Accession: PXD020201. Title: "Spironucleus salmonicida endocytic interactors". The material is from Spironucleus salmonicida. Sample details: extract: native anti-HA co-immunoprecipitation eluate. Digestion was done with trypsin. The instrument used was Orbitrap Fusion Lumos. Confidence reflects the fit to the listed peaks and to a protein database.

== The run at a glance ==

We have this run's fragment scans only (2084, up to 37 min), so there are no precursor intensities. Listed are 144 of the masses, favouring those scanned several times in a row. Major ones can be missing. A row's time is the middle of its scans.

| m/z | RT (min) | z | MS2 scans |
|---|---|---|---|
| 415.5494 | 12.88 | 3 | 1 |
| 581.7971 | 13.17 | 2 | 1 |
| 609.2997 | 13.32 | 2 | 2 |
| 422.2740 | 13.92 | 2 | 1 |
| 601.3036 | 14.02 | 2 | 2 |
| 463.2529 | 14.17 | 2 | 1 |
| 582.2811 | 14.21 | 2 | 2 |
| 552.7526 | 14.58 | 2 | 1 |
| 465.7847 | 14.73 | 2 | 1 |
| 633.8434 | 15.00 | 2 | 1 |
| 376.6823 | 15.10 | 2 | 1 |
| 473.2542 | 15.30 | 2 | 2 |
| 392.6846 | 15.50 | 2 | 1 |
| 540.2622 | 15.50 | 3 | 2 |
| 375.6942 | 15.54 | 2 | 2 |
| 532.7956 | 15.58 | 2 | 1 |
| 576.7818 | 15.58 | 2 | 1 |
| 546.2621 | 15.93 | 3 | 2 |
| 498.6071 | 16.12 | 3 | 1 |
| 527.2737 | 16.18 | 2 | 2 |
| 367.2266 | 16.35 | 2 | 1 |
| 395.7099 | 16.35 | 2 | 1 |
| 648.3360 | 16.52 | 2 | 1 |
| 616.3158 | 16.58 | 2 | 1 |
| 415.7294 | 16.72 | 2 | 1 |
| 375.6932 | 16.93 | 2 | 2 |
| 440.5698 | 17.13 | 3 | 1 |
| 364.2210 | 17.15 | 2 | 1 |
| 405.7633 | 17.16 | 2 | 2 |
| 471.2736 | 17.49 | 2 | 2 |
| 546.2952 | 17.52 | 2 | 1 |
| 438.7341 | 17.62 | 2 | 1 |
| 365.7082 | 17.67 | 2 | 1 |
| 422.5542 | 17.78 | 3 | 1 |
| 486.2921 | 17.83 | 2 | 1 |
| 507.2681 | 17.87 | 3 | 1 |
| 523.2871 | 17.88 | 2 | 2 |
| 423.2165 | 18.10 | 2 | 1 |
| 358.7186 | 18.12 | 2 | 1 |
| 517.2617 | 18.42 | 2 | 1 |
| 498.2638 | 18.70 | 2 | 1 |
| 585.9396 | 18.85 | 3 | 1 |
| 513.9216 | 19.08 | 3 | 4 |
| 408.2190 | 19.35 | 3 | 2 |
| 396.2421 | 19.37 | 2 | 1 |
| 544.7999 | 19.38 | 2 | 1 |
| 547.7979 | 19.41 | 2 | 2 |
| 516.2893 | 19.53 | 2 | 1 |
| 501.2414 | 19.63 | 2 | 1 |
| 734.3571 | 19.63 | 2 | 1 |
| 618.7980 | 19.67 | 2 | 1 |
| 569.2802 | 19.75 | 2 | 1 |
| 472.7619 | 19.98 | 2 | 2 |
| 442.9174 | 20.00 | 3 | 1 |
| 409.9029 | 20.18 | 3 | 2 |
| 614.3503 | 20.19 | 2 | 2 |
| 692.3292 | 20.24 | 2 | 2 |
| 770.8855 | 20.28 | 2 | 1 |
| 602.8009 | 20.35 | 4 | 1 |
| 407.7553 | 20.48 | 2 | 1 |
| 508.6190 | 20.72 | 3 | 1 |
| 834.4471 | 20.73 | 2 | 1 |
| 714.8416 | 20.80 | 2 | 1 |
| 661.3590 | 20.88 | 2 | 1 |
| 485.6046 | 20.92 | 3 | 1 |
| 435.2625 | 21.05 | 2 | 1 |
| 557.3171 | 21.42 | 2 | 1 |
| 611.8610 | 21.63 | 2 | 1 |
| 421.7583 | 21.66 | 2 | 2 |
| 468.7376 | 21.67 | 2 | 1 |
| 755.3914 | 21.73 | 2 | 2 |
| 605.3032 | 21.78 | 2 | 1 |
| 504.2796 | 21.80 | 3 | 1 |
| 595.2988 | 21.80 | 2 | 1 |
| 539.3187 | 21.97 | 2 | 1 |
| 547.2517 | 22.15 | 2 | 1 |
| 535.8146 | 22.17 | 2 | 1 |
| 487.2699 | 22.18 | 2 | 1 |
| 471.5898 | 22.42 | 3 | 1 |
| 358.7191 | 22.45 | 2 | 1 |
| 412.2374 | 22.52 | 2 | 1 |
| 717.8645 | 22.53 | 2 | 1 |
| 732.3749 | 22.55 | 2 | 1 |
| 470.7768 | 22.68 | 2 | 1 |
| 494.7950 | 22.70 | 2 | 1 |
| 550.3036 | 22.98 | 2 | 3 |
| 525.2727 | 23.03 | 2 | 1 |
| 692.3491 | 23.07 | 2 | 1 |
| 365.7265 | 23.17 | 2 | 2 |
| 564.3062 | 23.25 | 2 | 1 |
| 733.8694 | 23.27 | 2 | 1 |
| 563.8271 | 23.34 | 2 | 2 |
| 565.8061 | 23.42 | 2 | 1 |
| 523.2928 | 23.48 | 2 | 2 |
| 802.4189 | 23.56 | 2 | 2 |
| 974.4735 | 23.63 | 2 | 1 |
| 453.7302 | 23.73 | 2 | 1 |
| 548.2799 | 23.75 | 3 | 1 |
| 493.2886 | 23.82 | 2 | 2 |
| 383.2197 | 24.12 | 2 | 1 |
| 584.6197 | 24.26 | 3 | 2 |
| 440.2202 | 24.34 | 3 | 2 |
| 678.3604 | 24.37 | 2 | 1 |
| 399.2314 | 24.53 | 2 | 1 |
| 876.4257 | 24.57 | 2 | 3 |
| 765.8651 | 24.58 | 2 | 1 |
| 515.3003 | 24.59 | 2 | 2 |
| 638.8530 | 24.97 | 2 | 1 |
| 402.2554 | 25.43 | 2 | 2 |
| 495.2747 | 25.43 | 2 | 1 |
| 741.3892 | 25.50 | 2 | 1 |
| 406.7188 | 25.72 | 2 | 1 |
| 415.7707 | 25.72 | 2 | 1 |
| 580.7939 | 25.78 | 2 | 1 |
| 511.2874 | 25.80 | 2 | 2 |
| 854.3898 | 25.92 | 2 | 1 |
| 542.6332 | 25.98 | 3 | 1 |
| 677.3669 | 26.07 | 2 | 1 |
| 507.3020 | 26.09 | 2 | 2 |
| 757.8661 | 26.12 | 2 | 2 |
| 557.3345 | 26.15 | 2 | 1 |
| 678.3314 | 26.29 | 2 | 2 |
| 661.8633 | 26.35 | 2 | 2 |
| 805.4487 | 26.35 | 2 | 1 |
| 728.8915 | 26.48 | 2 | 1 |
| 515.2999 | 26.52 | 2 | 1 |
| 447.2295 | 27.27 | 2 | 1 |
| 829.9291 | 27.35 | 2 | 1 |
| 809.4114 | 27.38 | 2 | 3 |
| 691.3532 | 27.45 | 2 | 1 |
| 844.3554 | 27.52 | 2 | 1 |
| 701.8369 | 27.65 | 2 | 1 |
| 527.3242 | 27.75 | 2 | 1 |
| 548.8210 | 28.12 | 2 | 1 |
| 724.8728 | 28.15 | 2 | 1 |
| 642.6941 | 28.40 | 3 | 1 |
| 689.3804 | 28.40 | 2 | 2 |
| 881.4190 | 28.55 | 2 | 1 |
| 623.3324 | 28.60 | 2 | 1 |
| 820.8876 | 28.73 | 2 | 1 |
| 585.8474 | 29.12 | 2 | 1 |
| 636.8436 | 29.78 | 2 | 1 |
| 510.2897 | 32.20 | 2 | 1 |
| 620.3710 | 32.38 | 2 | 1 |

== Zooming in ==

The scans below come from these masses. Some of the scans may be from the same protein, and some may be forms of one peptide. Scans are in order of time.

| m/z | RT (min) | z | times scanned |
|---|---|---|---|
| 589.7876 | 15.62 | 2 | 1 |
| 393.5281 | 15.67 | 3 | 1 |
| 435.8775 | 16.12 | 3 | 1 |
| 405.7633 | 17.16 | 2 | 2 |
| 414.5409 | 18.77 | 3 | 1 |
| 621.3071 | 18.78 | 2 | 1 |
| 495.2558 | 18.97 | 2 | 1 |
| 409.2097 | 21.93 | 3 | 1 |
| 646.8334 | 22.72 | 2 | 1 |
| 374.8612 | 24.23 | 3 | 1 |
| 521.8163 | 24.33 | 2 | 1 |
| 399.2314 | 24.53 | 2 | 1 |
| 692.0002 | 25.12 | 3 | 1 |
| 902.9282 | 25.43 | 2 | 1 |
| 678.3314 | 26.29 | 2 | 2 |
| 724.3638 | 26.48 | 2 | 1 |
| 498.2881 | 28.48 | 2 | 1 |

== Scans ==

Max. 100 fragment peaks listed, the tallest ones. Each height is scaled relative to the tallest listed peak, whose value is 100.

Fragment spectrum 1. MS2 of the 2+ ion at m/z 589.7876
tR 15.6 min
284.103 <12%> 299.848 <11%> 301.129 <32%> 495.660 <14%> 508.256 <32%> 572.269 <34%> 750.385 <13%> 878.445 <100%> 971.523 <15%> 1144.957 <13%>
Labelled peaks: y(6) = 750.385, y(8) +GA = 878.445, y(9)^2 +H = 508.256, b(2) +YH = 301.129
Top candidate: YHGAYQNGLR - strong, 90%

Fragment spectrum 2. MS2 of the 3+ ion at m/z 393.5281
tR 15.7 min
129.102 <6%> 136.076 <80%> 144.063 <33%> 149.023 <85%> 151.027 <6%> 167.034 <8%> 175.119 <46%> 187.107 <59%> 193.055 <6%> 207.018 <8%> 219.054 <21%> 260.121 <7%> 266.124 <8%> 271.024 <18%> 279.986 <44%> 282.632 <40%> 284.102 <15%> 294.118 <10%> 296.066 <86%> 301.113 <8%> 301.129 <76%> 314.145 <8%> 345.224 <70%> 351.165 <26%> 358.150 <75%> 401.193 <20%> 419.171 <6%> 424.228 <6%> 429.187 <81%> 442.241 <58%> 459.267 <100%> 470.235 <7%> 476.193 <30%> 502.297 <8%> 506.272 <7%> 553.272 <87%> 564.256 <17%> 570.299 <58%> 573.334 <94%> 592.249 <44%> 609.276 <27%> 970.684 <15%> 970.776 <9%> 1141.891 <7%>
Labelled peaks: y(1) +R = 175.119, y(3) +GL = 345.224, y(4) +N = 459.267, b(2) +YH = 301.129, b(3) +G = 358.150, b(4) +A = 429.187, b(5) +Y = 592.249, y(4)-NH3 = 442.241, y(5)-NH3 = 570.299, a(4) = 401.193, a(5) = 564.256, int(HGA) = 266.124, immonium Y = 136.076
Top candidate: YHGAYQNGLR - very strong, 99%

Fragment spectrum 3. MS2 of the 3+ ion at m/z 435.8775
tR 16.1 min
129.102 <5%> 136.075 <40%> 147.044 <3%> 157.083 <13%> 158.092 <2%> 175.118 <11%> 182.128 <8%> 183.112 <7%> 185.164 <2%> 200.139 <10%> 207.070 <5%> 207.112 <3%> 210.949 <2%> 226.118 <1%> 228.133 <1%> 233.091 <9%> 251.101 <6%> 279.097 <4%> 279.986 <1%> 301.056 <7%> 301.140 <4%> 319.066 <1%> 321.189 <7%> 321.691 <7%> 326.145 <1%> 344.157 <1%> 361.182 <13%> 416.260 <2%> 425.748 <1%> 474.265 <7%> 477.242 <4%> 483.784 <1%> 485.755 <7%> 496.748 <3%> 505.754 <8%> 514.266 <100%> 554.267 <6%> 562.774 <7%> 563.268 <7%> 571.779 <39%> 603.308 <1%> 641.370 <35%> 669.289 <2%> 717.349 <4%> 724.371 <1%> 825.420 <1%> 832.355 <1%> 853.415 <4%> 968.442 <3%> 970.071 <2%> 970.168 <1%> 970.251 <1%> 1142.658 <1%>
Labelled peaks: y(1) +R = 175.118, y(3) +GE = 361.182, y(4) +L = 474.265, y(5) +E = 603.308, y(6) +N = 717.349, y(8)^2 +PR = 485.755, y(9)^2 +G = 514.266, y(10)^2 +D = 571.779, b(2) +YD = 279.097, b(7) = 832.355, y(1)-NH3 = 158.092, y(3)-NH3 = 344.157, y(8)-NH3^2 = 477.242, y(9)-NH3^2 = 505.754, y(10)-H2O^2 = 562.774, y(10)-NH3^2 = 563.268, a(2) = 251.101, immonium Y = 136.075
Top candidate: YDGPRNELGER - very strong, 99%

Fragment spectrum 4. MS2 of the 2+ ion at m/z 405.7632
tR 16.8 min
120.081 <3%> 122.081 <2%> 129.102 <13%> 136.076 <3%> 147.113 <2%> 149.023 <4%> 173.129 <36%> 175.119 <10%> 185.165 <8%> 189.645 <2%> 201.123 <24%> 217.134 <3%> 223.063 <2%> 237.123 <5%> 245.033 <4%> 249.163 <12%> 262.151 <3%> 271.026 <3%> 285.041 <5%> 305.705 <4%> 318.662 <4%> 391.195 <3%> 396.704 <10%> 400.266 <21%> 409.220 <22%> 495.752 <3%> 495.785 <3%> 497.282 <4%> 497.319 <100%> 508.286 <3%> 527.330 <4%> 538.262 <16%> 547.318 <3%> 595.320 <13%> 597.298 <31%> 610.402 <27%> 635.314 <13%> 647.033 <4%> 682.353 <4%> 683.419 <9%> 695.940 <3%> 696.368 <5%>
Labelled peaks: y(1) +R = 175.119, y(3) +PK = 400.266, y(4) +P = 497.319, y(4)^2 = 249.163, y(5) +L = 610.402, y(5)^2 = 305.705, b(2) +SL = 201.123, a(2) = 173.129
Top candidate: SLLPPKR - moderate, 80%

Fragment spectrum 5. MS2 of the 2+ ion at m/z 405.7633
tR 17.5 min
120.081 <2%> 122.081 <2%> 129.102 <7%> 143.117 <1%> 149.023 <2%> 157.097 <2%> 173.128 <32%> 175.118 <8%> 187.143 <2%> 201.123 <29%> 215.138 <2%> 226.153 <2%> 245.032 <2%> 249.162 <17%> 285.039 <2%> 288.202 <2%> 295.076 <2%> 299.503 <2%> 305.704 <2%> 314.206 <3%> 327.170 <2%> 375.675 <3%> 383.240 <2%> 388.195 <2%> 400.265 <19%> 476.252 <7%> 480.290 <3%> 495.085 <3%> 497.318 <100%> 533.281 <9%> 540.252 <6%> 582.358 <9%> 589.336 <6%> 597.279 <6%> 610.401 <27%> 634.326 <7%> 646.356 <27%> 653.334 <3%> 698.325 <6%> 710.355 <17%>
Labelled peaks: y(1) +R = 175.118, y(3) +PK = 400.265, y(4) +P = 497.318, y(4)^2 = 249.162, y(5) +L = 610.401, y(5)^2 = 305.704, b(2) +SL = 201.123, b(3) +L = 314.206, y(3)-NH3 = 383.240, y(4)-NH3 = 480.290, a(2) = 173.128, int(PK) = 226.153
Top candidate: SLLPPKR - strong, 90%

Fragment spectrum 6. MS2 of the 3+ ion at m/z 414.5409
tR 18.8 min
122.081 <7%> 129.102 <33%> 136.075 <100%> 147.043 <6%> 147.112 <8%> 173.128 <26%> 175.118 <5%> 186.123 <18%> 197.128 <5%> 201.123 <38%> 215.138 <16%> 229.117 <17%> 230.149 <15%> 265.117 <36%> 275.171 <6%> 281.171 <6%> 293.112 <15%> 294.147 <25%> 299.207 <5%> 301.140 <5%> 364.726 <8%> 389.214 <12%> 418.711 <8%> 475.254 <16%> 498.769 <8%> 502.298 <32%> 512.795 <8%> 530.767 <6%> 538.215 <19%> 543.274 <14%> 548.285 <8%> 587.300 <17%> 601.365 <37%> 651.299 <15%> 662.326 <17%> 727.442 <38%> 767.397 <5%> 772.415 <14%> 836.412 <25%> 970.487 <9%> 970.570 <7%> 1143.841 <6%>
Labelled peaks: y(1) +K = 147.112, y(2) +M[Oxidation] = 294.147, y(4) +ED = 538.215, y(5) +I = 651.299, y(7) +GK = 836.412, y(7)^2 = 418.711, y(8)^2 +I = 475.254, b(2) +YE = 293.112, y(1)-H2O = 129.102, y(2)-CH4SO = 230.149, y(5)-CH4SO = 587.300, y(7)-CH4SO = 772.415, y(9)-H2O^2 = 530.767, a(2) = 265.117, int(IGK) = 299.207, immonium Y = 136.075
Top candidate: YEIGKIEDM[Oxidation]K - very strong, 99%

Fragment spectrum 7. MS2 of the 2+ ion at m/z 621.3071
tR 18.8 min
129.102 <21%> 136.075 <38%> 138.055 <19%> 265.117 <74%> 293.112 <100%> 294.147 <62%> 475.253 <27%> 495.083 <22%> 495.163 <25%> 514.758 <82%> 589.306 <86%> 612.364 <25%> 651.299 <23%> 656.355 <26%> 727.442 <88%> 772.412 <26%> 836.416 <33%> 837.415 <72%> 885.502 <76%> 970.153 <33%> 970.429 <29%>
Same neutral mass as scan 6, at another charge and at about the same time. Recurring here: scan 6's b(2), y(2), y(5), y(7) and y(8)^2.
Labelled peaks: y(2) +M[Oxidation]K = 294.147, y(5) +IED = 651.299, y(7) +GK = 836.416, y(8)^2 +I = 475.253, b(2) +YE = 293.112, y(1)-H2O = 129.102, y(7)-CH4SO = 772.412, y(8)-CH4SO = 885.502, a(2) = 265.117, p-CH4SO^2 = 589.306, immonium Y = 136.075
Top candidate: YEIGKIEDM[Oxidation]K - strong, 90%

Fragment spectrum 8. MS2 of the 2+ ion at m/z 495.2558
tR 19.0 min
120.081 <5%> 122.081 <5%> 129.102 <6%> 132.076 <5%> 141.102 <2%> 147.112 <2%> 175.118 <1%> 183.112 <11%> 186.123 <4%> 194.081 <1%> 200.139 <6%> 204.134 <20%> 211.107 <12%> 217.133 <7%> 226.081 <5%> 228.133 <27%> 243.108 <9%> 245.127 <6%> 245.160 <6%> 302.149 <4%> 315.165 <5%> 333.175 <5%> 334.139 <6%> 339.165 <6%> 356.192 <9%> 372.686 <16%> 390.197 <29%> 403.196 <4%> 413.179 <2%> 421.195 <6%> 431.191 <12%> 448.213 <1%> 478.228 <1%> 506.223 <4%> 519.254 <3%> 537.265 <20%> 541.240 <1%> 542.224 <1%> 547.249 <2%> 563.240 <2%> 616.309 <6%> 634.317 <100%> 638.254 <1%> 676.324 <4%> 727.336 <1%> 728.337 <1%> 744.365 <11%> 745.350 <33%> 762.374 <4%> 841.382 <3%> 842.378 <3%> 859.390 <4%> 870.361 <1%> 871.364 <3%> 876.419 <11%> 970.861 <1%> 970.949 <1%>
Labelled peaks: y(1) +K = 147.112, y(2) +G = 204.134, y(3) +E = 333.175, y(4) +G = 390.197, y(5) +F = 537.265, y(6) +P = 634.317, y(7) +Q = 762.374, y(8) +N = 876.419, b(2) +LN = 228.133, b(3) +Q = 356.192, y(1)-H2O = 129.102, y(2)-H2O = 186.123, y(3)-H2O = 315.165, y(5)-H2O = 519.254, y(6)-H2O = 616.309, y(7)-H2O = 744.365, y(7)-NH3 = 745.350, y(7)-H2O^2 = 372.686, y(8)-NH3 = 859.390, b(2)-NH3 = 211.107, b(3)-NH3 = 339.165, a(2) = 200.139, int(PF-CO) = 217.133, int(NQ) = 243.108, int(PF) = 245.127, int(PFG) = 302.149, int(FGE) = 334.139, int(PFGE) = 431.191, immonium F = 120.081
Top candidate: LNQPFGEGK - very strong, 99%

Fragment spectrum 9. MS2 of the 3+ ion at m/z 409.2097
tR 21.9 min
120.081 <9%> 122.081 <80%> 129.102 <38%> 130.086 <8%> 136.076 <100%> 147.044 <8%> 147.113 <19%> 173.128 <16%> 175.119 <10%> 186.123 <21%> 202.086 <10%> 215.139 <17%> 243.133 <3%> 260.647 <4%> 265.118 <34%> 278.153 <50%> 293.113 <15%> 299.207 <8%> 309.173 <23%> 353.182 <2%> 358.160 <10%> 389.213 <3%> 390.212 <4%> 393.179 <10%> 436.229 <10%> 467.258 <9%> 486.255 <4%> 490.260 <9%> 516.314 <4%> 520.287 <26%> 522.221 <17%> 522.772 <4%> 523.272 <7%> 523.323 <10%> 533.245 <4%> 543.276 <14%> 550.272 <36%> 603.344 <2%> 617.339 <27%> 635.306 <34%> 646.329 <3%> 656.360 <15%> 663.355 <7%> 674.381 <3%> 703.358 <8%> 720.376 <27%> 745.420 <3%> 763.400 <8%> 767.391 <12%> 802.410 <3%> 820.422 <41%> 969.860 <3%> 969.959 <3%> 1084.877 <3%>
Against scan 7, this peptide measures about 15.99 Da lighter. Shared peaks include that scan's b(2). Moved by the same mass, divided by the ion's charge: scan 7's y(2) to 278.153, y(5) to 635.306, y(7) to 820.422, y(8)^2 to 467.258.
Labelled peaks: y(1) +K = 147.113, y(2) +M = 278.153, y(3) +D = 393.179, y(4) +E = 522.221, y(5) +I = 635.306, y(6) +K = 763.400, y(7) +G = 820.422, y(8)^2 +I = 467.258, b(2) +YE = 293.113, y(1)-H2O = 129.102, y(1)-NH3 = 130.086, y(7)-H2O = 802.410, y(9)-H2O^2 = 522.772, a(2) = 265.118, int(GK) = 186.123, int(EI-CO) = 215.139, int(EI) = 243.133, int(IGK) = 299.207, int(IED) = 358.160, int(KIED) = 486.255, immonium Y = 136.076
Top candidate: YEIGKIEDMK - very strong, 99%

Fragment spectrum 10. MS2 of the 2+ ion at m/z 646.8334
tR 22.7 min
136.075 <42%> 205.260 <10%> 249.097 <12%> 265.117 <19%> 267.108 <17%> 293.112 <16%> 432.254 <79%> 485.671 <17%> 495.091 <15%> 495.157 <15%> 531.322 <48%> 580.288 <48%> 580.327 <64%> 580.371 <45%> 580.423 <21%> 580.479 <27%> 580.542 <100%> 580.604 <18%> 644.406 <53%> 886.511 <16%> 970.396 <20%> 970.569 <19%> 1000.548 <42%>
Labelled peaks: y(4) = 432.254, y(5) +V = 531.322, y(6) +L = 644.406, y(8) +NQ = 886.511, y(9) +N = 1000.548, b(2) +YE = 293.112, a(2) = 265.117, immonium Y = 136.075
Top candidate: YENNQLVGSLR - very strong, 99%

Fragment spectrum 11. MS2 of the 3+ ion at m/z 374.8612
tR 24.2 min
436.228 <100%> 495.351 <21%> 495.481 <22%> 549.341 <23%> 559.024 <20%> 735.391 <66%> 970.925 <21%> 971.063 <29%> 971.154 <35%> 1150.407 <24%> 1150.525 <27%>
Labelled peaks: y(4) = 436.228, y(6) +WI = 735.391
Top candidate: DGSKWIGGFR - weak, 60%

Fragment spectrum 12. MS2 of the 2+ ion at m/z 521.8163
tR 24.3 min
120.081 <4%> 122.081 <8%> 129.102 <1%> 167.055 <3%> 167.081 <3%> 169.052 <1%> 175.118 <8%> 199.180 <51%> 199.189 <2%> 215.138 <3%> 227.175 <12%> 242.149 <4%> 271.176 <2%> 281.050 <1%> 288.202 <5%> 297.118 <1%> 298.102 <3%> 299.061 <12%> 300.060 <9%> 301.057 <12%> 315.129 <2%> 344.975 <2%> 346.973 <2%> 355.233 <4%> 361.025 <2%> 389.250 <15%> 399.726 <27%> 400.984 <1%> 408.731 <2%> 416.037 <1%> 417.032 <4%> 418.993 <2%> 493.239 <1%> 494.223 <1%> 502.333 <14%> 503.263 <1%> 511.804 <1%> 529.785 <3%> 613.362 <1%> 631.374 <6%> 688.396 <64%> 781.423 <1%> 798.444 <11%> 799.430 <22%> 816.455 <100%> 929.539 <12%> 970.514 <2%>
Labelled peaks: y(1) +R = 175.118, y(2) +L = 288.202, y(3) +T = 389.250, y(4) +L = 502.333, y(5) +E = 631.374, y(6) +G = 688.396, y(7) +Q = 816.455, y(7)^2 = 408.731, y(8) +I = 929.539, b(2) +II = 227.175, b(3) +Q = 355.233, y(2)-NH3 = 271.176, y(5)-H2O = 613.362, y(7)-H2O = 798.444, y(7)-NH3 = 799.430, y(7)-H2O^2 = 399.726, a(2) = 199.180, int(LT) = 215.138, int(IQ) = 242.149, int(QGE-H2O) = 297.118, int(QGE) = 315.129
Top candidate: IIQGELTLR - very strong, 99%

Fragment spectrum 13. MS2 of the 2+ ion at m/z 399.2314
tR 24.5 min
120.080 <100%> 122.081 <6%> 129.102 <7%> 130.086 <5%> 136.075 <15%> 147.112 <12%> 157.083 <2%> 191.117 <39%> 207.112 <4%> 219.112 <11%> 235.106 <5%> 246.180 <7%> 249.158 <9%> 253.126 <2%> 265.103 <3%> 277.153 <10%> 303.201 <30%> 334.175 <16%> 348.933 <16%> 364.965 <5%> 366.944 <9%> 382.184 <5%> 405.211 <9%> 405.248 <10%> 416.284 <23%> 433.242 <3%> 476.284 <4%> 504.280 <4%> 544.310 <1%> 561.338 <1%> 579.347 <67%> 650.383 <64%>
Labelled peaks: y(1) +K = 147.112, y(2) +V = 246.180, y(3) +G = 303.201, y(4) +L = 416.284, y(5) +Y = 579.347, y(6) +A = 650.383, b(2) +FA = 219.112, y(1)-H2O = 129.102, y(1)-NH3 = 130.086, a(2) = 191.117, int(AY-CO) = 207.112, int(AY) = 235.106, int(YL-CO) = 249.158, int(YL) = 277.153, int(YLG) = 334.175, int(AYLG) = 405.211, int(YLGV) = 433.242, immonium F = 120.080, immonium Y = 136.075
Top candidate: FAYLGVK - very strong, 99%

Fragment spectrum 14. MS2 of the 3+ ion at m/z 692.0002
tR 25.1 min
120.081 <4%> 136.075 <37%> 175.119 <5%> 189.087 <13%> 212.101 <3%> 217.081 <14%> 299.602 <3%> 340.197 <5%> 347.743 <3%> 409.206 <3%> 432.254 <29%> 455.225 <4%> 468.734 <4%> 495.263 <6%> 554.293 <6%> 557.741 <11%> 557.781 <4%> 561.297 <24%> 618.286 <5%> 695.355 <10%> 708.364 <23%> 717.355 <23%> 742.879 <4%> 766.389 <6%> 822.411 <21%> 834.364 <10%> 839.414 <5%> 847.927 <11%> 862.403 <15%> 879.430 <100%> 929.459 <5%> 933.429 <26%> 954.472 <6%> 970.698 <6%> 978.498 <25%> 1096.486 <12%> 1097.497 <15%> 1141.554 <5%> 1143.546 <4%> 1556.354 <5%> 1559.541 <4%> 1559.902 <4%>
Labelled peaks: y(1) +R = 175.119, y(4) +SGL = 432.254, y(5) +E = 561.297, y(6) +F = 708.364, y(7) +N = 822.411, y(8) +G = 879.430, y(9) +V = 978.498, y(10) +Y = 1141.554, y(15)^2 = 847.927, y(16)^2 +Y = 929.459, b(2) +SE = 217.081, b(7) = 834.364, b(8) +V = 933.429, b(9) +Y = 1096.486, y(8)-NH3 = 862.403, y(15)-NH3^2 = 839.414, b(11)-NH3^2 = 618.286, a(2) = 189.087, int(PN) = 212.101, int(PNK) = 340.197, int(PNKD) = 455.225, int(PNKDV) = 554.293, int(PNKDVY) = 717.355, immonium F = 120.081, immonium Y = 136.075, b(9) M+1 = 1097.497
Top candidate: SEYPNKDVYVGNFESGLR - very strong, 99%

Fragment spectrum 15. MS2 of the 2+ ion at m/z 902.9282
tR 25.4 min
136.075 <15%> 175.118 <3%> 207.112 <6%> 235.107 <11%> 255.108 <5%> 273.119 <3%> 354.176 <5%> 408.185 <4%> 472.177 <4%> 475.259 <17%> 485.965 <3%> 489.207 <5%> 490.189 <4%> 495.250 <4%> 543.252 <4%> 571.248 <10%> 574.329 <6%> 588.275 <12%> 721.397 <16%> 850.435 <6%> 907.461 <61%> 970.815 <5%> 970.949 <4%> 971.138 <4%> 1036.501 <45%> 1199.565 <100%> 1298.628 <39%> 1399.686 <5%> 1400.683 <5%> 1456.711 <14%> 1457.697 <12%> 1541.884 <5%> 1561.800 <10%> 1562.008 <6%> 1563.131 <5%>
Labelled peaks: y(1) +R = 175.118, y(4) +NSV = 475.259, y(5) +V = 574.329, y(6) +F = 721.397, y(7) +E = 850.435, y(8) +G = 907.461, y(9) +E = 1036.501, y(10) +Y = 1199.565, y(11) +V = 1298.628, y(12) +T = 1399.686, y(13) +G = 1456.711, b(2) +YA = 235.107, b(5)-H2O = 489.207, b(5)-NH3 = 490.189, b(6)-H2O = 588.275, a(2) = 207.112, int(NGT-H2O) = 255.108, int(NGT) = 273.119, immonium Y = 136.075, y(12) M+1 = 1400.683
Top candidate: YANGTVYEGEFVNSVR - very strong, 99%

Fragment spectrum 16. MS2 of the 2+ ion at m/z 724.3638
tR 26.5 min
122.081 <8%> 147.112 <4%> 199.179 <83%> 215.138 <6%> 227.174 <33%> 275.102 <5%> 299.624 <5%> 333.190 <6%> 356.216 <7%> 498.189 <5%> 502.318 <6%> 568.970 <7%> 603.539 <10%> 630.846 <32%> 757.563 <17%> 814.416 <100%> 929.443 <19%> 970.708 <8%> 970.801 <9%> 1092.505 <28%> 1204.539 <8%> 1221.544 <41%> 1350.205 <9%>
Labelled peaks: y(1) +K = 147.112, y(2) +W = 333.190, y(7) = 814.416, y(8) +D = 929.443, y(9) +Y = 1092.505, y(10) +E = 1221.544, b(2) +LI = 227.174, b(3) +E = 356.216, a(2) = 199.179
Top candidate: LIEYDPNNGVWK - very strong, 99%

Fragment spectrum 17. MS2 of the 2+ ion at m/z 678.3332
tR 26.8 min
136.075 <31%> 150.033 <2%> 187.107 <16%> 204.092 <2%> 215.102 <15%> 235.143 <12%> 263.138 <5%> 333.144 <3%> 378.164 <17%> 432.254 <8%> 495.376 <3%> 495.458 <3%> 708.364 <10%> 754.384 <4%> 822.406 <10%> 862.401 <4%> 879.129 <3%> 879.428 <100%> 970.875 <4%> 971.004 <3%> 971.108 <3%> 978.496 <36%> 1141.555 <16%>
Against scan 14, this peptide measures about 718.33 Da lighter. Recurring here: that scan's y(4), y(6), y(7), y(8), y(9) and y(10). Shifted by that mass: scan 14's b(8) to 215.102 (b(2) here), b(9) to 378.164 (b(3) here).
Labelled peaks: y(4) = 432.254, y(6) +FE = 708.364, y(7) +N = 822.406, y(8) +G = 879.428, y(9) +V = 978.496, y(10) +Y = 1141.555, b(2) +DV = 215.102, b(3) +Y = 378.164, y(8)-NH3 = 862.401, a(2) = 187.107, int(VY-CO) = 235.143, int(VY) = 263.138, immonium Y = 136.075
Top candidate: DVYVGNFESGLR - very strong, 99%

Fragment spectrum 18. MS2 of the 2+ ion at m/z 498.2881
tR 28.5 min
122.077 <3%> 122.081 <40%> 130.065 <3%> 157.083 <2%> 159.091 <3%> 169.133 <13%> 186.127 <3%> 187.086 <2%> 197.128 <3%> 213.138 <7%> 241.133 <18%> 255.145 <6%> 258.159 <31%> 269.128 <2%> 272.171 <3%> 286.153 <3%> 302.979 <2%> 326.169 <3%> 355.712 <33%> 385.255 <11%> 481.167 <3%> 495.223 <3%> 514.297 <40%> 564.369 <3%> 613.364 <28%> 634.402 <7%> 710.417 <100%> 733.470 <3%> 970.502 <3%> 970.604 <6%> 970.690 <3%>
Labelled peaks: y(2) +PR = 272.171, y(3) +L = 385.255, y(4) +E = 514.297, y(5) +V = 613.364, y(6) +P = 710.417, y(6)^2 = 355.712, b(2) +WV = 286.153, y(2)-NH3 = 255.145, a(2) = 258.159, int(VP-CO) = 169.133, int(VP) = 197.128, int(PVE) = 326.169, immonium W = 159.091
Top candidate: WVPVELPR - very strong, 99%

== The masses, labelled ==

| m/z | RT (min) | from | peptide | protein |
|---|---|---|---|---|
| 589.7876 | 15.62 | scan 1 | YHGAYQNGLR | MORN repeat-containing protein (V6LDT1) |
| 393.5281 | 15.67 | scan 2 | YHGAYQNGLR | MORN repeat-containing protein (V6LDT1) |
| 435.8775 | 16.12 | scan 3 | YDGPRNELGER | MORN repeat-containing protein (V6LDT1) |
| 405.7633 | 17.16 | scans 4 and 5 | SLLPPKR | MORN repeat-containing protein (V6LDT1) |
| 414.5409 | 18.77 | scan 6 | YEIGKIEDM[Oxidation]K | MORN repeat-containing protein (V6LDT1) |
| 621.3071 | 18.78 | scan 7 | YEIGKIEDM[Oxidation]K | MORN repeat-containing protein (V6LDT1) |
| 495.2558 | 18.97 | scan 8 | LNQPFGEGK | MORN repeat-containing protein (V6LDT1) |
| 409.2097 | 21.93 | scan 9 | YEIGKIEDMK | MORN repeat-containing protein (V6LDT1) |
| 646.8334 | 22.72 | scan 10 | YENNQLVGSLR | Nucleoporin autopeptidase (V6LK46) |
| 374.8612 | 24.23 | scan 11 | DGSKWIGGFR (uncertain) | MORN repeat-containing protein (V6LDT1), if the peptide is right |
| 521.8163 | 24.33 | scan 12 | IIQGELTLR | MORN repeat-containing protein (V6LDT1) |
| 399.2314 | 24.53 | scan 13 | FAYLGVK | MORN repeat-containing protein (V6LDT1) |
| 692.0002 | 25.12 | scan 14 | SEYPNKDVYVGNFESGLR | MORN repeat-containing protein (V6LDT1) |
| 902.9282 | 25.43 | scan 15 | YANGTVYEGEFVNSVR | MORN repeat-containing protein (V6LDT1) |
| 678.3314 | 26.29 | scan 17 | DVYVGNFESGLR | MORN repeat-containing protein (V6LDT1) |
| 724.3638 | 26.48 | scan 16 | LIEYDPNNGVWK | Nucleoporin autopeptidase (V6LK46) |
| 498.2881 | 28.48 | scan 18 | WVPVELPR | MORN repeat-containing protein (V6LDT1) |

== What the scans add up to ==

- Scans 1, 2, 3, 5, 6, 7, 8, 9, 12, 13, 14, 15, 17 and 18: 11 peptides of MORN repeat-containing protein (SS50377_17979, V6LDT1). These scans cover residues 16-26, 32-49, 57-73, 81-96, 143-151, 162-170, 254-260, 267-276 and 282-289 of its 294 residues. Scans 4 and 11 may belong here too.
- Scans 10 and 16: 2 peptides of Nucleoporin autopeptidase (SS50377_15014, V6LK46). These scans cover residues 278-288 and 360-371 of its 379 residues.